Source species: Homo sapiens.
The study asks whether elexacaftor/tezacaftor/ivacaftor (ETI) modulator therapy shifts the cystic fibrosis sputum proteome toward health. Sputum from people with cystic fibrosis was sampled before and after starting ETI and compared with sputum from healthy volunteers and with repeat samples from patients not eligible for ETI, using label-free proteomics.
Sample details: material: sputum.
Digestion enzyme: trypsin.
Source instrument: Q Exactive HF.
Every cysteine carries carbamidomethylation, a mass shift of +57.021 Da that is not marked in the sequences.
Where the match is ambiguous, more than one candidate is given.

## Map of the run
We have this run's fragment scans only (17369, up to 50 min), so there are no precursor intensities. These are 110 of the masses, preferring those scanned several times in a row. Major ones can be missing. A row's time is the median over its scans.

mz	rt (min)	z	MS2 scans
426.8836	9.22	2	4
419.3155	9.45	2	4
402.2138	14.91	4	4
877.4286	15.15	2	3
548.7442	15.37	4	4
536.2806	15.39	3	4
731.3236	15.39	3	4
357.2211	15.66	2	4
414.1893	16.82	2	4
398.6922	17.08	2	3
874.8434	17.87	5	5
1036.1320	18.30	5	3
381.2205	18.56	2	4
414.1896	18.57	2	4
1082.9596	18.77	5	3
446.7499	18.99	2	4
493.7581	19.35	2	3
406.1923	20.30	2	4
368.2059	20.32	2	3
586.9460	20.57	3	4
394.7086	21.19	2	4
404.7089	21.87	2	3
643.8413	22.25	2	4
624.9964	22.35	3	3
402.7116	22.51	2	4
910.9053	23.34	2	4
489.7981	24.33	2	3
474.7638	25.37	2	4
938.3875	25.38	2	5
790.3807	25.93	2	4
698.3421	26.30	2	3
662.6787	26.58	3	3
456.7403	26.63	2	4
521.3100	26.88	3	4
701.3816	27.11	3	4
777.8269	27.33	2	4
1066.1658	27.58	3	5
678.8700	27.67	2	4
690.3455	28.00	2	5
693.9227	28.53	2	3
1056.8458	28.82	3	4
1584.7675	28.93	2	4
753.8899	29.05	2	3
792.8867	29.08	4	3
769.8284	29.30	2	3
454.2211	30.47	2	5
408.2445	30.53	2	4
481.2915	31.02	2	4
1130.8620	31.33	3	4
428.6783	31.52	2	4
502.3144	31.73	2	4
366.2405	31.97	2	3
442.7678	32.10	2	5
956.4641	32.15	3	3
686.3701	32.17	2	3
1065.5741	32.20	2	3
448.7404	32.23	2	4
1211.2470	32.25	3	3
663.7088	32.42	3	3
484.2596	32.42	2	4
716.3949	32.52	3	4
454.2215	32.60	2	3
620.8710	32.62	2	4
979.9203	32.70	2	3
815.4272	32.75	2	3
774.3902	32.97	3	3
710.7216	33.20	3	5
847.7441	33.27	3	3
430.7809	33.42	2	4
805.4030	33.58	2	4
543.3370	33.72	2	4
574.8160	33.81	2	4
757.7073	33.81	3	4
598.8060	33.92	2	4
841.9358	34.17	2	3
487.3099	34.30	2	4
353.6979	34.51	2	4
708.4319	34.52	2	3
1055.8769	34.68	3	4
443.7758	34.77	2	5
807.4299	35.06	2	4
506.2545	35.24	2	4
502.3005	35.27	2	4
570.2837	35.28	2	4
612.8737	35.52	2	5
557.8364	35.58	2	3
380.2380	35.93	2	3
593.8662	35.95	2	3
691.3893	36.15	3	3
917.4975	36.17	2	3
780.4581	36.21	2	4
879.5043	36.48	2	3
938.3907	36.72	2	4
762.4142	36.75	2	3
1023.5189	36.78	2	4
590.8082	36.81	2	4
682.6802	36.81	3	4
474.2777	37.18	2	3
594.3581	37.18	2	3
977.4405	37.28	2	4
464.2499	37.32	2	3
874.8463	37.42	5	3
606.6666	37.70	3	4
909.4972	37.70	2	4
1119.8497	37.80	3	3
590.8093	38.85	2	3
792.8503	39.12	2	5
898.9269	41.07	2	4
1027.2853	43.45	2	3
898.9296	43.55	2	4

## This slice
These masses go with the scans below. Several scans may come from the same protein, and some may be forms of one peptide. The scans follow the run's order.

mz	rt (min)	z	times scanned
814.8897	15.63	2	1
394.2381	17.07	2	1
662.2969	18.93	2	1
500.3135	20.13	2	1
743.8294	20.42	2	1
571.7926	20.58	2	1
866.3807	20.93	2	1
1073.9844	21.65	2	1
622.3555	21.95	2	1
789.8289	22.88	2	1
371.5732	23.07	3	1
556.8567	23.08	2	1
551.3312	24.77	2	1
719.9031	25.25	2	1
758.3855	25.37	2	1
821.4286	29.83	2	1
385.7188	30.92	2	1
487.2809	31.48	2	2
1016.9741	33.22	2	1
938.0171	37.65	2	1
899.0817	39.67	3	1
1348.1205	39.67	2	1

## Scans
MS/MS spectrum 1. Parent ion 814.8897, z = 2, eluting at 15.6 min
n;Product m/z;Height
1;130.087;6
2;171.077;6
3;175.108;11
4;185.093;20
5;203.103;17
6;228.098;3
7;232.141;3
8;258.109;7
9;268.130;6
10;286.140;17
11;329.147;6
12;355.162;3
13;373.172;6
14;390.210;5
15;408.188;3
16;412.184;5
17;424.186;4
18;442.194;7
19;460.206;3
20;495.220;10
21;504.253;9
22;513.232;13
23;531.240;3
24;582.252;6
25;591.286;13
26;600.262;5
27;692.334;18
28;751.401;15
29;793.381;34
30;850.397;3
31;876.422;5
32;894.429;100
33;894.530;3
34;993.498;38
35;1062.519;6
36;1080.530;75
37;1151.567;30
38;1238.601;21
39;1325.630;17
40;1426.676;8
Assignment: TTTSSASVTTTSNASGR, probability 0.99
Assignments:
* 232.141 = y2
* 390.210 = y4
* 504.253 = y5
* 591.286 = y6
* 692.334 = y7
* 793.381 = y8
* 894.429 = y9
* 993.498 = y10
* 1080.530 = y11
* 1151.567 = y12
* 1238.601 = y13
* 1325.630 = y14
* 1426.676 = y15
* 203.103 = b2
* 876.422 = y9-H2O
* 1062.519 = y11-H2O
* 185.093 = b2-H2O
* 286.140 = b3-H2O
* 373.172 = b4-H2O
* 460.206 = b5-H2O
* 531.240 = b6-H2O
* 175.108 = a2

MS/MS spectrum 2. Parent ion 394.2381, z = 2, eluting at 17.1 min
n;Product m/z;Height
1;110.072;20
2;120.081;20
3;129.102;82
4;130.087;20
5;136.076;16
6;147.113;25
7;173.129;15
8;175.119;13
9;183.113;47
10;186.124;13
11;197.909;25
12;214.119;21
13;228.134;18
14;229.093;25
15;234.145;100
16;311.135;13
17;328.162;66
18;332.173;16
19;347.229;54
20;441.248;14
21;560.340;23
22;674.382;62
Assignment: LNNVISK, probability 0.99
Assignments:
* 147.113 = y1
* 234.145 = y2
* 347.229 = y3
* 560.340 = y5
* 674.382 = y6
* 228.134 = b2
* 441.248 = b4
* 129.102 = y1-H2O
* 130.087 = y1-NH3
* 186.124 = internal NV-CO
* 214.119 = internal NV
* 229.093 = internal NN
* 328.162 = internal NNV

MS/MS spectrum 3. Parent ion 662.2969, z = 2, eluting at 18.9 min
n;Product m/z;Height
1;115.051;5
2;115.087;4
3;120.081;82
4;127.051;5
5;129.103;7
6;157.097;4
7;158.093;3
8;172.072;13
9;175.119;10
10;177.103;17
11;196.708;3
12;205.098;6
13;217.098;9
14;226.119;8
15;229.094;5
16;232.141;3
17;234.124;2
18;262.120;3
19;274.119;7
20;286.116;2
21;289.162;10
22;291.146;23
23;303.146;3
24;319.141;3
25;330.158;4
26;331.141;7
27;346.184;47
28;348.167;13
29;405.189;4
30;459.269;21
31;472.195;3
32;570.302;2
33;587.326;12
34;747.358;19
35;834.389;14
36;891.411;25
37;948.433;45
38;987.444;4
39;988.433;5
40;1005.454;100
Assignment: GGGFGGGSCQLGGGR, probability 0.99
Assignments:
* 175.119 = y1
* 232.141 = y2
* 289.162 = y3
* 346.184 = y4
* 459.269 = y5
* 587.326 = y6
* 747.358 = y7
* 834.389 = y8
* 891.411 = y9
* 948.433 = y10
* 1005.454 = y11
* 115.051 = b2
* 172.072 = b3
* 319.141 = b4
* 158.093 = y1-NH3
* 570.302 = y6-NH3
* 987.444 = y11-H2O
* 988.433 = y11-NH3
* 472.195 = b7-H2O
* 291.146 = a4
* 177.103 = internal GF-CO
* 205.098 = internal GF
* 262.120 = internal GGF
* 120.081 = Imm-F

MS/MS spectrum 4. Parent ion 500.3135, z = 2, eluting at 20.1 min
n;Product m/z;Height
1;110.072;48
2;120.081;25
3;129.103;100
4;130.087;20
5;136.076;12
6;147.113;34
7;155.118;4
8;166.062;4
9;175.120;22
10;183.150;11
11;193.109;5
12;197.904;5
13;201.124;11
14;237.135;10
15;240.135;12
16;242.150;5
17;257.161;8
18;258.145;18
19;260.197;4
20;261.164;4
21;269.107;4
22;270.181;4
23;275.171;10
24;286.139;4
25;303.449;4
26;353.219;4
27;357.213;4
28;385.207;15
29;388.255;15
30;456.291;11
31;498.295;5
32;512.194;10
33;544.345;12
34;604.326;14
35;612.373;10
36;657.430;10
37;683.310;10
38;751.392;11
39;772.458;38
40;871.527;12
Assignment: KVDLGVLQK, probability 0.99
Assignments:
* 147.113 = y1
* 275.171 = y2
* 388.255 = y3
* 544.345 = y5
* 657.430 = y6
* 772.458 = y7
* 871.527 = y8
* 612.373 = b6
* 129.103 = y1-H2O
* 130.087 = y1-NH3
* 257.161 = y2-H2O
* 258.145 = y2-NH3
* 270.181 = internal LGV
* 286.139 = internal DLG
* 385.207 = internal VDLG

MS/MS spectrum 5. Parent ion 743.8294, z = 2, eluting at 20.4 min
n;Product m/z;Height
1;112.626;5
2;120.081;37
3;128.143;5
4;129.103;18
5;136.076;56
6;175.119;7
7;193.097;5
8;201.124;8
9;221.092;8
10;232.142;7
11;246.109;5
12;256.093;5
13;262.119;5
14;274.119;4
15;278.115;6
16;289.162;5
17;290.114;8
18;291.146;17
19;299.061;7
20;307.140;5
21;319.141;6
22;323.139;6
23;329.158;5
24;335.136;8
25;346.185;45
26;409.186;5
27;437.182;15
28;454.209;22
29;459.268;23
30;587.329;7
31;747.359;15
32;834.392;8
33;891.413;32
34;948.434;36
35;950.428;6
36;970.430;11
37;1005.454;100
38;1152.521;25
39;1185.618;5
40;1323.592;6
Compared with scan 3, the neutral mass is about 163.06 Da heavier. Recurring here: that scan's y4, y5, y6, y7, y8, y9, y10 and y11. Moved by the same mass: scan 3's b2 to 278.115 (b3 here), b3 to 335.136 (b4 here).
Assignment: YGGGFGGGSCQLGGGR, probability 0.99
Assignments:
* 175.119 = y1
* 232.142 = y2
* 289.162 = y3
* 346.185 = y4
* 459.268 = y5
* 587.329 = y6
* 747.359 = y7
* 834.392 = y8
* 891.413 = y9
* 948.434 = y10
* 1005.454 = y11
* 1152.521 = y12
* 1323.592 = y15
* 221.092 = b2
* 278.115 = b3
* 335.136 = b4
* 329.158 = y4-NH3
* 409.186 = y8-NH3 2+
* 193.097 = a2
* 307.140 = a4
* 262.119 = internal GGF
* 319.141 = internal GGGF
* 120.081 = Imm-F
* 136.076 = Imm-Y

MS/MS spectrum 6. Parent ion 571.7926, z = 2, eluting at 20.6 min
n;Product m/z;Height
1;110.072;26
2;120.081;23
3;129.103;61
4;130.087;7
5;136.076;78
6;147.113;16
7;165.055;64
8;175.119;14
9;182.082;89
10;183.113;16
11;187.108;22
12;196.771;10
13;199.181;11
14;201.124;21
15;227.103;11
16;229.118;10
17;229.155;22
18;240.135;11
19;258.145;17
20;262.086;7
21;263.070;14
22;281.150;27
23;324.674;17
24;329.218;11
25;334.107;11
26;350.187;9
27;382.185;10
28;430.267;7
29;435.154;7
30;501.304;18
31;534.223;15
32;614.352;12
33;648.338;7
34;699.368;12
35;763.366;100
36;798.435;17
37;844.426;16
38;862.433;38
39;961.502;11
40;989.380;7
Assignment: KTVTAM(+15.99)DVVY, probability 0.99
Assignments:
* 182.082 = y1
* 281.150 = y2
* 329.218 = b3
* 430.267 = b4
* 501.304 = b5
* 648.338 = b6
* 324.674 = b6 2+
* 763.366 = b7
* 382.185 = b7 2+
* 862.433 = b8
* 961.502 = b9
* 699.368 = b7-CH4SO
* 798.435 = b8-CH4SO
* 844.426 = b8-H2O
* 183.113 = internal TV-H2O
* 201.124 = internal TV
* 263.070 = internal M(+15.99)D
* 334.107 = internal AM(+15.99)D
* 435.154 = internal TAM(+15.99)D
* 136.076 = Imm-Y

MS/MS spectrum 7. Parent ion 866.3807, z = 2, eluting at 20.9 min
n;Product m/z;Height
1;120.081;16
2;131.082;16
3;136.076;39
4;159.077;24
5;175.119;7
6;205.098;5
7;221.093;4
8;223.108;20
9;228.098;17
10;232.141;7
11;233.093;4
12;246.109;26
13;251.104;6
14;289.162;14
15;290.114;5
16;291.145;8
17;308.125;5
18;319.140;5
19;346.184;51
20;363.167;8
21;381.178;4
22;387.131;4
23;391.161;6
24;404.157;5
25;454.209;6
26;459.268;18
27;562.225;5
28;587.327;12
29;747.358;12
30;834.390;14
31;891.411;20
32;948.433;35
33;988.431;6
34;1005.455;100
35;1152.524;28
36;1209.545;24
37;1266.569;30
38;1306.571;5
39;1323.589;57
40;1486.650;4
Relative to scan 5, this peptide measures about 245.10 Da heavier. The peaks in common include that scan's y6, y7, y8, y9, y10, y11, y12 and y15.
Assignment: SASYGGGFGGGSCQLGGGR, probability 0.99
Assignments:
* 175.119 = y1
* 232.141 = y2
* 289.162 = y3
* 346.184 = y4
* 459.268 = y5
* 587.327 = y6
* 747.358 = y7
* 834.390 = y8
* 891.411 = y9
* 948.433 = y10
* 1005.455 = y11
* 1152.524 = y12
* 1209.545 = y13
* 1266.569 = y14
* 1323.589 = y15
* 1486.650 = y16
* 159.077 = b2
* 246.109 = b3
* 988.431 = y11-NH3
* 1306.571 = y15-NH3
* 228.098 = b3-H2O
* 391.161 = b4-H2O
* 562.225 = b7-H2O
* 131.082 = a2
* 205.098 = internal GF
* 221.093 = internal YG
* 223.108 = internal SY-CO
* 233.093 = internal SY-H2O
* 251.104 = internal SY
* 290.114 = internal SYG-H2O
* 308.125 = internal SYG
* 319.140 = internal GGGF
* 120.081 = Imm-F
* 136.076 = Imm-Y

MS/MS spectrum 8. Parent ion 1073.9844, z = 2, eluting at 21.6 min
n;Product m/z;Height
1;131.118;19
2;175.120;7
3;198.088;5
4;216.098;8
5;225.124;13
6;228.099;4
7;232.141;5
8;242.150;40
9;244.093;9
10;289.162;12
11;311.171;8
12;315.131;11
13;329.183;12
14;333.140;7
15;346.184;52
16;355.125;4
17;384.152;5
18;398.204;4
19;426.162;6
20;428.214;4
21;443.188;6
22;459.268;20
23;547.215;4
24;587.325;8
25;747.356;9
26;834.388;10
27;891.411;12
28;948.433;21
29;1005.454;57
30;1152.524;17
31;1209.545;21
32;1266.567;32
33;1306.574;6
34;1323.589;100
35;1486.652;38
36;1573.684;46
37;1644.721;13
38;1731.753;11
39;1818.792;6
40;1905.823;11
Compared with scan 7, the neutral mass is about 415.21 Da heavier. The peaks in common include scan 7's y9, y10, y11, y12, y13, y14, y15 and y16.
Assignment: LQSSSASYGGGFGGGSCQLGGGR, probability 0.99
Assignments:
* 175.120 = y1
* 232.141 = y2
* 289.162 = y3
* 346.184 = y4
* 459.268 = y5
* 587.325 = y6
* 747.356 = y7
* 834.388 = y8
* 891.411 = y9
* 948.433 = y10
* 1005.454 = y11
* 1152.524 = y12
* 1209.545 = y13
* 1266.567 = y14
* 1323.589 = y15
* 1486.652 = y16
* 1573.684 = y17
* 1644.721 = y18
* 1731.753 = y19
* 1818.792 = y20
* 1905.823 = y21
* 242.150 = b2
* 329.183 = b3
* 225.124 = b2-NH3
* 311.171 = b3-H2O
* 398.204 = b4-H2O
* 198.088 = internal QS-H2O
* 216.098 = internal QS
* 333.140 = internal SSSA

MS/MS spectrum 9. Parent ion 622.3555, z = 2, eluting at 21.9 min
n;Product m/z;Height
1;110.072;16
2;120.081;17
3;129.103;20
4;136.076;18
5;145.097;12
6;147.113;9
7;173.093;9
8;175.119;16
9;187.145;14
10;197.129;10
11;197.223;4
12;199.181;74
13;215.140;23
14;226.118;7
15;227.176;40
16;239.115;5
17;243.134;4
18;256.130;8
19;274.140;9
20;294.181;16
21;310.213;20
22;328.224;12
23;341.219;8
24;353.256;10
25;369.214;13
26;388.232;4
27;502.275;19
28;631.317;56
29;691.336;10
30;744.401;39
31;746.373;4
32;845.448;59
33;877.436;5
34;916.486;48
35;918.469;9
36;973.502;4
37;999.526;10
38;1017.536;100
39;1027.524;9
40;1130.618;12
Assignment: ILTATIENNRV, probability 0.99
Assignments:
* 388.232 = y3
* 502.275 = y4
* 631.317 = y5
* 744.401 = y6
* 845.448 = y7
* 916.486 = y8
* 1017.536 = y9
* 1130.618 = y10
* 227.176 = b2
* 328.224 = b3
* 999.526 = y9-H2O
* 310.213 = b3-H2O
* 199.181 = a2
* 145.097 = internal TA-CO
* 173.093 = internal TA
* 187.145 = internal LT-CO
* 197.129 = internal LT-H2O
* 215.140 = internal LT
* 243.134 = internal IE
* 256.130 = internal TAT-H2O
* 274.140 = internal TAT

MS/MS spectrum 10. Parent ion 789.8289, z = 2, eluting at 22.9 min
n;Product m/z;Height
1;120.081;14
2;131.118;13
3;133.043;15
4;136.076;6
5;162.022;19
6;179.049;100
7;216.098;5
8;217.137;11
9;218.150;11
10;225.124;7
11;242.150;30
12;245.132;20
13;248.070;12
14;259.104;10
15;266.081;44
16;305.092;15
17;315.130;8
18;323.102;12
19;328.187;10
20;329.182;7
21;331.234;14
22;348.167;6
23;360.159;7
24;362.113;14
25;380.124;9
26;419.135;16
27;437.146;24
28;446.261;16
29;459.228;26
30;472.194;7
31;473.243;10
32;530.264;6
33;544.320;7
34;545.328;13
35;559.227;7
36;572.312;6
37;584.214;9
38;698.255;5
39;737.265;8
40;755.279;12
Relative to scan 8, this peptide measures about 568.31 Da lighter. Shared peaks include scan 8's b2 and b3. Shifted by that mass: that scan's y7 to 179.049 (y1 here), y8 to 266.081 (y2 here), y9 to 323.102 (y3 here), y10 to 380.124 (y4 here), y11 to 437.146 (y5 here).
Assignment: LQSSSASYGGGFGGGSC, probability 0.99
Assignments:
* 179.049 = y1
* 266.081 = y2
* 323.102 = y3
* 380.124 = y4
* 437.146 = y5
* 584.214 = y6
* 698.255 = y8
* 755.279 = y9
* 242.150 = b2
* 329.182 = b3
* 248.070 = y2-H2O
* 305.092 = y3-H2O
* 362.113 = y4-H2O
* 419.135 = y5-H2O
* 737.265 = y9-H2O
* 225.124 = b2-NH3
* 216.098 = internal QS
* 259.104 = internal GGGS
* 120.081 = Imm-F
* 133.043 = Imm-C(cam)
* 136.076 = Imm-Y

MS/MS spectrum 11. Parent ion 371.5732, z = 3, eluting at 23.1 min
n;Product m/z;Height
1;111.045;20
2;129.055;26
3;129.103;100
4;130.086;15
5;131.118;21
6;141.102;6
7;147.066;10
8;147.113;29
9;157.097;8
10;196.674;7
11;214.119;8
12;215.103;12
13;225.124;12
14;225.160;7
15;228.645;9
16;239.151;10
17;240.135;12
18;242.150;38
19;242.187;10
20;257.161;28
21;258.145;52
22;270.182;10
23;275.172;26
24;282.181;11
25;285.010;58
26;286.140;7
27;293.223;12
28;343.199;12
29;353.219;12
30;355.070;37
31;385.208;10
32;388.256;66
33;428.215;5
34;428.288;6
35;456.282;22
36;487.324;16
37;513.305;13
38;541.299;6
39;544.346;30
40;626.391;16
Against scan 4, the neutral mass is about 113.09 Da heavier. Shared peaks include that scan's y1, y2, y3 and y5.
Assignment: LKVDLGVLQK, probability 0.99
Assignments:
* 147.113 = y1
* 275.172 = y2
* 388.256 = y3
* 487.324 = y4
* 544.346 = y5
* 242.187 = b2
* 456.282 = b4
* 228.645 = b4 2+
* 626.391 = b6
* 129.103 = y1-H2O
* 130.086 = y1-NH3
* 257.161 = y2-H2O
* 258.145 = y2-NH3
* 225.160 = b2-NH3
* 428.288 = a4
* 270.182 = internal LGV
* 286.140 = internal DLG
* 343.199 = internal KVD
* 385.208 = internal VDLG

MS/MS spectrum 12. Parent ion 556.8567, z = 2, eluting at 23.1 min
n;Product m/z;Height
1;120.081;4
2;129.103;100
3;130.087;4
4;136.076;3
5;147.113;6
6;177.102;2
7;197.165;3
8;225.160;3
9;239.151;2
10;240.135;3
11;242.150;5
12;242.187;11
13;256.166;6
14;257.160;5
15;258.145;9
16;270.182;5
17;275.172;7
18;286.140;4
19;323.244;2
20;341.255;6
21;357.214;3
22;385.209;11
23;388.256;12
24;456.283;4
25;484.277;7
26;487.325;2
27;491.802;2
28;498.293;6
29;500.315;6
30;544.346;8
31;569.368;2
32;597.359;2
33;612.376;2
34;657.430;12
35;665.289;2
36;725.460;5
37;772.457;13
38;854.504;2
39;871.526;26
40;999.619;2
The same neutral mass as scan 11, in a different charge state and at about the same time. Recurring here: scan 11's b2, b4, y1, y2, y3, y4 and y5.
Assignment: LKVDLGVLQK, probability 0.99
Assignments:
* 147.113 = y1
* 275.172 = y2
* 388.256 = y3
* 487.325 = y4
* 544.346 = y5
* 657.430 = y6
* 772.457 = y7
* 871.526 = y8
* 999.619 = y9
* 500.315 = y9 2+
* 242.187 = b2
* 341.255 = b3
* 456.283 = b4
* 569.368 = b5
* 725.460 = b7
* 129.103 = y1-H2O
* 130.087 = y1-NH3
* 257.160 = y2-H2O
* 258.145 = y2-NH3
* 854.504 = y8-NH3
* 491.802 = y9-NH3 2+
* 225.160 = b2-NH3
* 323.244 = b3-H2O
* 242.150 = internal LQ
* 270.182 = internal LGV
* 286.140 = internal DLG
* 385.209 = internal VDLG

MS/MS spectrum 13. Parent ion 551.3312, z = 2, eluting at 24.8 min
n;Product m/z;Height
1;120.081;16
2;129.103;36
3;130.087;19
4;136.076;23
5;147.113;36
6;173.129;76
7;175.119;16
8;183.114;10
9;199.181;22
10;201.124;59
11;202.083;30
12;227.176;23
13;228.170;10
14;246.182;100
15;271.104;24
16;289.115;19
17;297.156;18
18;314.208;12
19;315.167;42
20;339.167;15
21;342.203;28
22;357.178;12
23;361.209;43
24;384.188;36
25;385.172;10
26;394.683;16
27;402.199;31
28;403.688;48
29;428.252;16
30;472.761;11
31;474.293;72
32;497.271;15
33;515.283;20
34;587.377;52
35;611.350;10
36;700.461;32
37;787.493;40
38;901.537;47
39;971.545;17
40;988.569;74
Assignment: ISNSLILDVK, probability 0.99
Assignments:
* 147.113 = y1
* 246.182 = y2
* 361.209 = y3
* 474.293 = y4
* 587.377 = y5
* 700.461 = y6
* 787.493 = y7
* 901.537 = y8
* 988.569 = y9
* 201.124 = b2
* 315.167 = b3
* 402.199 = b4
* 515.283 = b5
* 129.103 = y1-H2O
* 130.087 = y1-NH3
* 228.170 = y2-H2O
* 971.545 = y9-NH3
* 183.114 = b2-H2O
* 297.156 = b3-H2O
* 384.188 = b4-H2O
* 385.172 = b4-NH3
* 497.271 = b5-H2O
* 173.129 = a2
* 199.181 = internal LI-CO
* 202.083 = internal SN
* 227.176 = internal LI
* 271.104 = internal SNS-H2O
* 289.115 = internal SNS
* 314.208 = internal SLI
* 342.203 = internal ILD
* 428.252 = internal NSLI

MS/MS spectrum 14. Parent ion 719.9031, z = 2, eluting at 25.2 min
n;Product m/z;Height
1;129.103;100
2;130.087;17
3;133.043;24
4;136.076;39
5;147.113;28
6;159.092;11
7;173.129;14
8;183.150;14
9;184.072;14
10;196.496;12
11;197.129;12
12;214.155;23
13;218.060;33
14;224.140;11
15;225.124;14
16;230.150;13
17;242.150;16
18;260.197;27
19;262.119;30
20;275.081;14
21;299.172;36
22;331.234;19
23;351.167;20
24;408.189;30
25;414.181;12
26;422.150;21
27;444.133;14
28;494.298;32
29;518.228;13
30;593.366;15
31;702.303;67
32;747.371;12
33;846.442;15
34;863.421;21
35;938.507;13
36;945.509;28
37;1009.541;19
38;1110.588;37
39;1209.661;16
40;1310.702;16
Assignment: KTVTAMDVVYALK, probability 0.99
Assignments:
* 147.113 = y1
* 260.197 = y2
* 331.234 = y3
* 494.298 = y4
* 593.366 = y5
* 938.507 = y8
* 1009.541 = y9
* 1110.588 = y10
* 1209.661 = y11
* 1310.702 = y12
* 230.150 = b2
* 747.371 = b7
* 846.442 = b8
* 945.509 = b9
* 129.103 = y1-H2O
* 130.087 = y1-NH3
* 136.076 = Imm-Y

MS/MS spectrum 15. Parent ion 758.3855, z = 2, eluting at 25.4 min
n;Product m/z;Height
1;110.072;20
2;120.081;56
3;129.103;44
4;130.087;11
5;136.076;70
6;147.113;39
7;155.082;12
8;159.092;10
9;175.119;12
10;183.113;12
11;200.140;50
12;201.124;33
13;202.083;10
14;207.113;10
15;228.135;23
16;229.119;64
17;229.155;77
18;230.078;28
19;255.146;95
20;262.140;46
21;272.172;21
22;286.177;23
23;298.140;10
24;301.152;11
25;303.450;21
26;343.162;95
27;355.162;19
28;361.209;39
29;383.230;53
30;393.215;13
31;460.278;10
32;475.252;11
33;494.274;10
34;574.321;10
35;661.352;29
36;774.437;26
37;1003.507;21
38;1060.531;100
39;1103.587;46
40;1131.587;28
Assignment: LDNLGNDLSNVVDK, probability 0.99
Assignments:
* 147.113 = y1
* 262.140 = y2
* 361.209 = y3
* 460.278 = y4
* 574.321 = y5
* 661.352 = y6
* 774.437 = y7
* 1003.507 = y9
* 1060.531 = y10
* 229.119 = b2
* 343.162 = b3
* 129.103 = y1-H2O
* 130.087 = y1-NH3
* 201.124 = a2
* 301.152 = internal SNV

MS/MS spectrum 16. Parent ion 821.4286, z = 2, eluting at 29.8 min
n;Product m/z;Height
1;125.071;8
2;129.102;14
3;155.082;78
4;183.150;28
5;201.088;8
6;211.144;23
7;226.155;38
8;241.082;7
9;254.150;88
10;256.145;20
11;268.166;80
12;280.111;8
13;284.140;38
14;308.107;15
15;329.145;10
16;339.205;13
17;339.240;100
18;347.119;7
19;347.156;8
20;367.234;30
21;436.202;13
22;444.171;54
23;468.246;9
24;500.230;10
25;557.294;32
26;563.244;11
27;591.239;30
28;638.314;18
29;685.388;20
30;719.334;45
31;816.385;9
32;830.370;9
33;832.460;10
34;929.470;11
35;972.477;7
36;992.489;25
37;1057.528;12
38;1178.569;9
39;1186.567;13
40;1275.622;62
Assignment: IPGVPWCFKPLQEA, probability 0.99
Assignments:
* 347.156 = y3
* 557.294 = y5
* 685.388 = y6
* 832.460 = y7
* 992.489 = y8
* 1178.569 = y9
* 1275.622 = y10
* 638.314 = y10 2+
* 211.144 = b2
* 268.166 = b3
* 367.234 = b4
* 201.088 = y2-H2O
* 329.145 = y3-H2O
* 183.150 = a2
* 339.240 = a4
* 254.150 = internal PGV
* 339.205 = internal PLQ
* 436.202 = internal CFK
* 444.171 = internal PWC
* 468.246 = internal PLQE
* 591.239 = internal PWCF
* 719.334 = internal PWCFK
* 816.385 = internal PWCFKP

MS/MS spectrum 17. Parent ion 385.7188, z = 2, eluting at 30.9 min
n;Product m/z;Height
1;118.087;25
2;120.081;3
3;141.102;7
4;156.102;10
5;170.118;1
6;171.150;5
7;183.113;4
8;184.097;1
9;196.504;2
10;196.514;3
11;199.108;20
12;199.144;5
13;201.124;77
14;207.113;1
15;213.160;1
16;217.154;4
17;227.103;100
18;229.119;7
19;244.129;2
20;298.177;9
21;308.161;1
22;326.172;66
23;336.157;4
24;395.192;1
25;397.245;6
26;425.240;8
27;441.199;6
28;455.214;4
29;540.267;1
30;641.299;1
Assignment: EPLVDVV, probability 0.80 or something unlisted, probability 0.20
Assignments:
* 118.087 = y1
* 217.154 = y2
* 227.103 = b2
* 199.144 = y2-H2O
* 199.108 = a2
* 425.240 = internal PLVD

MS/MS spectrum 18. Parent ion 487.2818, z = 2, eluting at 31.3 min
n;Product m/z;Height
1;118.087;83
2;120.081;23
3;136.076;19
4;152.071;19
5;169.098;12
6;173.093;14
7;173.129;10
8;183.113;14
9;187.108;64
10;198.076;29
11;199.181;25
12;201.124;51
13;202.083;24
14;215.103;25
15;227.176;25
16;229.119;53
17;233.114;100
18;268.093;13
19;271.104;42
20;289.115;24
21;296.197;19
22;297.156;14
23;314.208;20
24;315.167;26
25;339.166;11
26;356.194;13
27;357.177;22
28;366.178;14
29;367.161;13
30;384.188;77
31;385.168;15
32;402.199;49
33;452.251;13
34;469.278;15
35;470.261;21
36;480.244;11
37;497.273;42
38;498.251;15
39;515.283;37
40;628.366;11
Compared with scan 13, this peptide measures about 128.10 Da lighter. Shared peaks include scan 13's b2, b3, b4 and b5. Moved by the same mass: scan 13's y2 to 118.087 (y1 here), y3 to 233.114 (y2 here).
Assignment: ISNSLILDV, probability 0.99
Assignments:
* 118.087 = y1
* 233.114 = y2
* 201.124 = b2
* 315.167 = b3
* 402.199 = b4
* 515.283 = b5
* 628.366 = b6
* 215.103 = y2-H2O
* 183.113 = b2-H2O
* 297.156 = b3-H2O
* 384.188 = b4-H2O
* 385.168 = b4-NH3
* 497.273 = b5-H2O
* 173.129 = a2
* 199.181 = internal LI-CO
* 202.083 = internal SN
* 227.176 = internal LI
* 229.119 = internal LD
* 271.104 = internal SNS-H2O
* 289.115 = internal SNS
* 296.197 = internal SLI-H2O
* 314.208 = internal SLI

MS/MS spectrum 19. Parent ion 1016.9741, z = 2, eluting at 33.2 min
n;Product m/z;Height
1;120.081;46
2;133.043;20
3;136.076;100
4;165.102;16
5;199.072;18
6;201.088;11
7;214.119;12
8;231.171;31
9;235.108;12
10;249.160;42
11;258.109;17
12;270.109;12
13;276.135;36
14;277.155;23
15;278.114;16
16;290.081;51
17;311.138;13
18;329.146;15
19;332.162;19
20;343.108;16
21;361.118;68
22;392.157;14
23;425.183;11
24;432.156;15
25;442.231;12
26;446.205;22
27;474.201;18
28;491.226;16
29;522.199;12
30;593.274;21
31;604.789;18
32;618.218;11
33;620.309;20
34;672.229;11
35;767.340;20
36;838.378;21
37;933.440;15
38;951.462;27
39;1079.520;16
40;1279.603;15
Assignment: FQSSAVM(+15.99)ALQEACEAYLV, probability 0.90
Assignments:
* 231.171 = y2
* 276.135 = b2
* 620.309 = b6
* 767.340 = b7
* 838.378 = b8
* 951.462 = b9
* 1079.520 = b10
* 1279.603 = b12
* 311.138 = internal QEA-H2O
* 329.146 = internal QEA
* 332.162 = internal M(+15.99)AL
* 343.108 = internal EAC-H2O
* 361.118 = internal EAC
* 432.156 = internal ACEA
* 442.231 = internal ALQE
* 120.081 = Imm-F
* 133.043 = Imm-C(cam)
* 136.076 = Imm-Y

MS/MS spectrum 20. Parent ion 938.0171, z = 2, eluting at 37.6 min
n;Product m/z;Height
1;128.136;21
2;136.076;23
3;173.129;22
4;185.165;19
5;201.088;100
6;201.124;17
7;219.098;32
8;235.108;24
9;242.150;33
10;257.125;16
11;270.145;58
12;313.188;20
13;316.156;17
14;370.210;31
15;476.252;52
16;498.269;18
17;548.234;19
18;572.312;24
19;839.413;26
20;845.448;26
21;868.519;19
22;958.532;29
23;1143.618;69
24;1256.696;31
Assignment: YALQLQQIQGLISSIEA, probability 0.90
Assignments:
* 219.098 = y2
* 235.108 = b2
* 476.252 = b4
* 845.448 = b7
* 958.532 = b8
* 1143.618 = b10
* 1256.696 = b11
* 201.088 = y2-H2O
* 572.312 = b5-NH3
* 173.129 = internal IS-CO
* 201.124 = internal IS
* 242.150 = internal LQ
* 257.125 = internal QQ
* 313.188 = internal ALQ
* 370.210 = internal QLQ
* 498.269 = internal QLQQ
* 136.076 = Imm-Y

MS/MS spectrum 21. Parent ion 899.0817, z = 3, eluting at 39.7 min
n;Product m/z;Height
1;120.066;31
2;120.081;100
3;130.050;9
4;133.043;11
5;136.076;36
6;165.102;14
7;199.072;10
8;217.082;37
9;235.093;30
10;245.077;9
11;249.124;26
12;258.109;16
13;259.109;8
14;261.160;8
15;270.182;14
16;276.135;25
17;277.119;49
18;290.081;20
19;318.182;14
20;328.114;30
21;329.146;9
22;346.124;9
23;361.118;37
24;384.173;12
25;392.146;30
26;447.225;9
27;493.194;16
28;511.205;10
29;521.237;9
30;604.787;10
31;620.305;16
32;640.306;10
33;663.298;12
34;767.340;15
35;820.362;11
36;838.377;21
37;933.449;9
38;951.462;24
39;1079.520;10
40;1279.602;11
Against scan 19, this peptide measures about 662.29 Da heavier. Shared peaks include that scan's b2, b6, b7, b8, b9, b10 and b12.
Assignment: FQSSAVM(+15.99)ALQEACEAYLVGLFEDT, probability 0.90
Assignments:
* 120.066 = y1
* 235.093 = y2
* 511.205 = y4
* 276.135 = b2
* 521.237 = b5
* 620.305 = b6
* 767.340 = b7
* 838.377 = b8
* 951.462 = b9
* 1079.520 = b10
* 1279.602 = b12
* 217.082 = y2-H2O
* 346.124 = y3-H2O
* 493.194 = y4-H2O
* 663.298 = y6-H2O
* 259.109 = b2-NH3
* 820.362 = b8-H2O
* 933.449 = b9-H2O
* 245.077 = internal ED
* 249.124 = internal FE-CO
* 258.109 = internal QE
* 261.160 = internal LF
* 270.182 = internal LVG
* 277.119 = internal FE
* 290.081 = internal CE
* 318.182 = internal GLF
* 329.146 = internal QEA
* 361.118 = internal EAC
* 392.146 = internal FED
* 447.225 = internal GLFE
* 120.081 = Imm-F
* 133.043 = Imm-C(cam)
* 136.076 = Imm-Y

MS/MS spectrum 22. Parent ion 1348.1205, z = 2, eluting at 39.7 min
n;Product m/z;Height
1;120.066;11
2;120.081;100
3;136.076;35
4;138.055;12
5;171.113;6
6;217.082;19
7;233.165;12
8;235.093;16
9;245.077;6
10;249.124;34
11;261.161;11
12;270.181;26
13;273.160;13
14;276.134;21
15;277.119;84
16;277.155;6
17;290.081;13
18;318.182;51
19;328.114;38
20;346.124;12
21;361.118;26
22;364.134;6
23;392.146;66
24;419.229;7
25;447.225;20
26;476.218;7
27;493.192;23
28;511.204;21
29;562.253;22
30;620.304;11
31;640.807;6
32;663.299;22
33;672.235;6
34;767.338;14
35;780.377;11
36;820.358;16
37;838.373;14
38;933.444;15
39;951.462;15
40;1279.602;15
The same neutral mass as scan 21, in a different charge state and at about the same time. Shared peaks include that scan's b6, b7, b8, b9, b12, y1, y2 and y4.
Assignment: FQSSAVM(+15.99)ALQEACEAYLVGLFEDT, probability 0.90
Assignments:
* 120.066 = y1
* 235.093 = y2
* 364.134 = y3
* 511.204 = y4
* 780.377 = y7
* 276.134 = b2
* 620.304 = b6
* 767.338 = b7
* 838.373 = b8
* 951.462 = b9
* 1279.602 = b12
* 217.082 = y2-H2O
* 346.124 = y3-H2O
* 493.192 = y4-H2O
* 663.299 = y6-H2O
* 933.444 = b9-H2O
* 171.113 = internal AV
* 233.165 = internal LF-CO
* 245.077 = internal ED
* 249.124 = internal FE-CO
* 261.161 = internal LF
* 270.181 = internal LVG
* 277.119 = internal FE
* 277.155 = internal YL
* 290.081 = internal CE
* 318.182 = internal GLF
* 361.118 = internal EAC
* 392.146 = internal FED
* 447.225 = internal GLFE
* 120.081 = Imm-F
* 136.076 = Imm-Y

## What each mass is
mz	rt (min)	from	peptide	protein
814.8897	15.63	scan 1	TTTSSASVTTTSNASGR	KRT13 (or a close relative), a contaminant
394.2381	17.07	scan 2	LNNVISK	BPIFA2 (or a close relative)
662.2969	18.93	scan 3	GGGFGGGSCQLGGGR	KRT13 (or a close relative), a contaminant
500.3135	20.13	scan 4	KVDLGVLQK	BPIFA2
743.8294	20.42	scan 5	YGGGFGGGSCQLGGGR	KRT13 (or a close relative), a contaminant
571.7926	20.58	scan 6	KTVTAM(+15.99)DVVY	H4C1
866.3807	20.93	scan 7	SASYGGGFGGGSCQLGGGR	KRT13 (or a close relative), a contaminant
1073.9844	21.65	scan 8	LQSSSASYGGGFGGGSCQLGGGR	KRT13 (or a close relative), a contaminant
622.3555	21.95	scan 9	ILTATIENNRV	KRT13 (or a close relative), a contaminant
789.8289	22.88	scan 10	LQSSSASYGGGFGGGSC	KRT13 (or a close relative), a contaminant
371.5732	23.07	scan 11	LKVDLGVLQK	BPIFA2
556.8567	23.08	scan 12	LKVDLGVLQK	BPIFA2
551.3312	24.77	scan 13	ISNSLILDVK	BPIFA2
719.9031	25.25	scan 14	KTVTAMDVVYALK	H4C1
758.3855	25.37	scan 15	LDNLGNDLSNVVDK	BPIFA2
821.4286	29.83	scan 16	IPGVPWCFKPLQEA	TFF3
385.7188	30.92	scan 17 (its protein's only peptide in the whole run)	EPLVDVV (uncertain)	PRMT1, if the peptide is right (rests on one peptide)
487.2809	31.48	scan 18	ISNSLILDV	BPIFA2
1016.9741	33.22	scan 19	FQSSAVM(+15.99)ALQEACEAYLV	H3C1
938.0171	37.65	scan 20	YALQLQQIQGLISSIEA	KRT13 (or a close relative), a contaminant
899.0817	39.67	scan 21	FQSSAVM(+15.99)ALQEACEAYLVGLFEDT	H3C1
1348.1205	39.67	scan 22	FQSSAVM(+15.99)ALQEACEAYLVGLFEDT	H3C1

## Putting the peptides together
- Scans 1, 3, 5, 7, 8, 9, 10 and 20: 8 peptides of Keratin, type I cytoskeletal 13 (KRT13, P13646), a common contaminant. These scans cover residues 5-27, 166-176, 356-372 and 434-450 of its 458 residues.
- Scans 2, 4, 11, 12, 13, 15 and 18: 6 peptides of BPI fold-containing family A member 2 (BPIFA2, Q96DR5). These scans cover residues 22-35, 58-67, 85-91 and 104-113 of its 249 residues. 1 of the peptides could also come from a close relative.
- Scans 6 and 14: 2 peptides of Histone H4 (H4C1, P62805). These scans cover residues 80-92 of its 103 residues.
- Scans 19, 21 and 22: 2 peptides of Histone H3.1 (H3C1, P68431). These scans cover residues 85-108 of its 136 residues.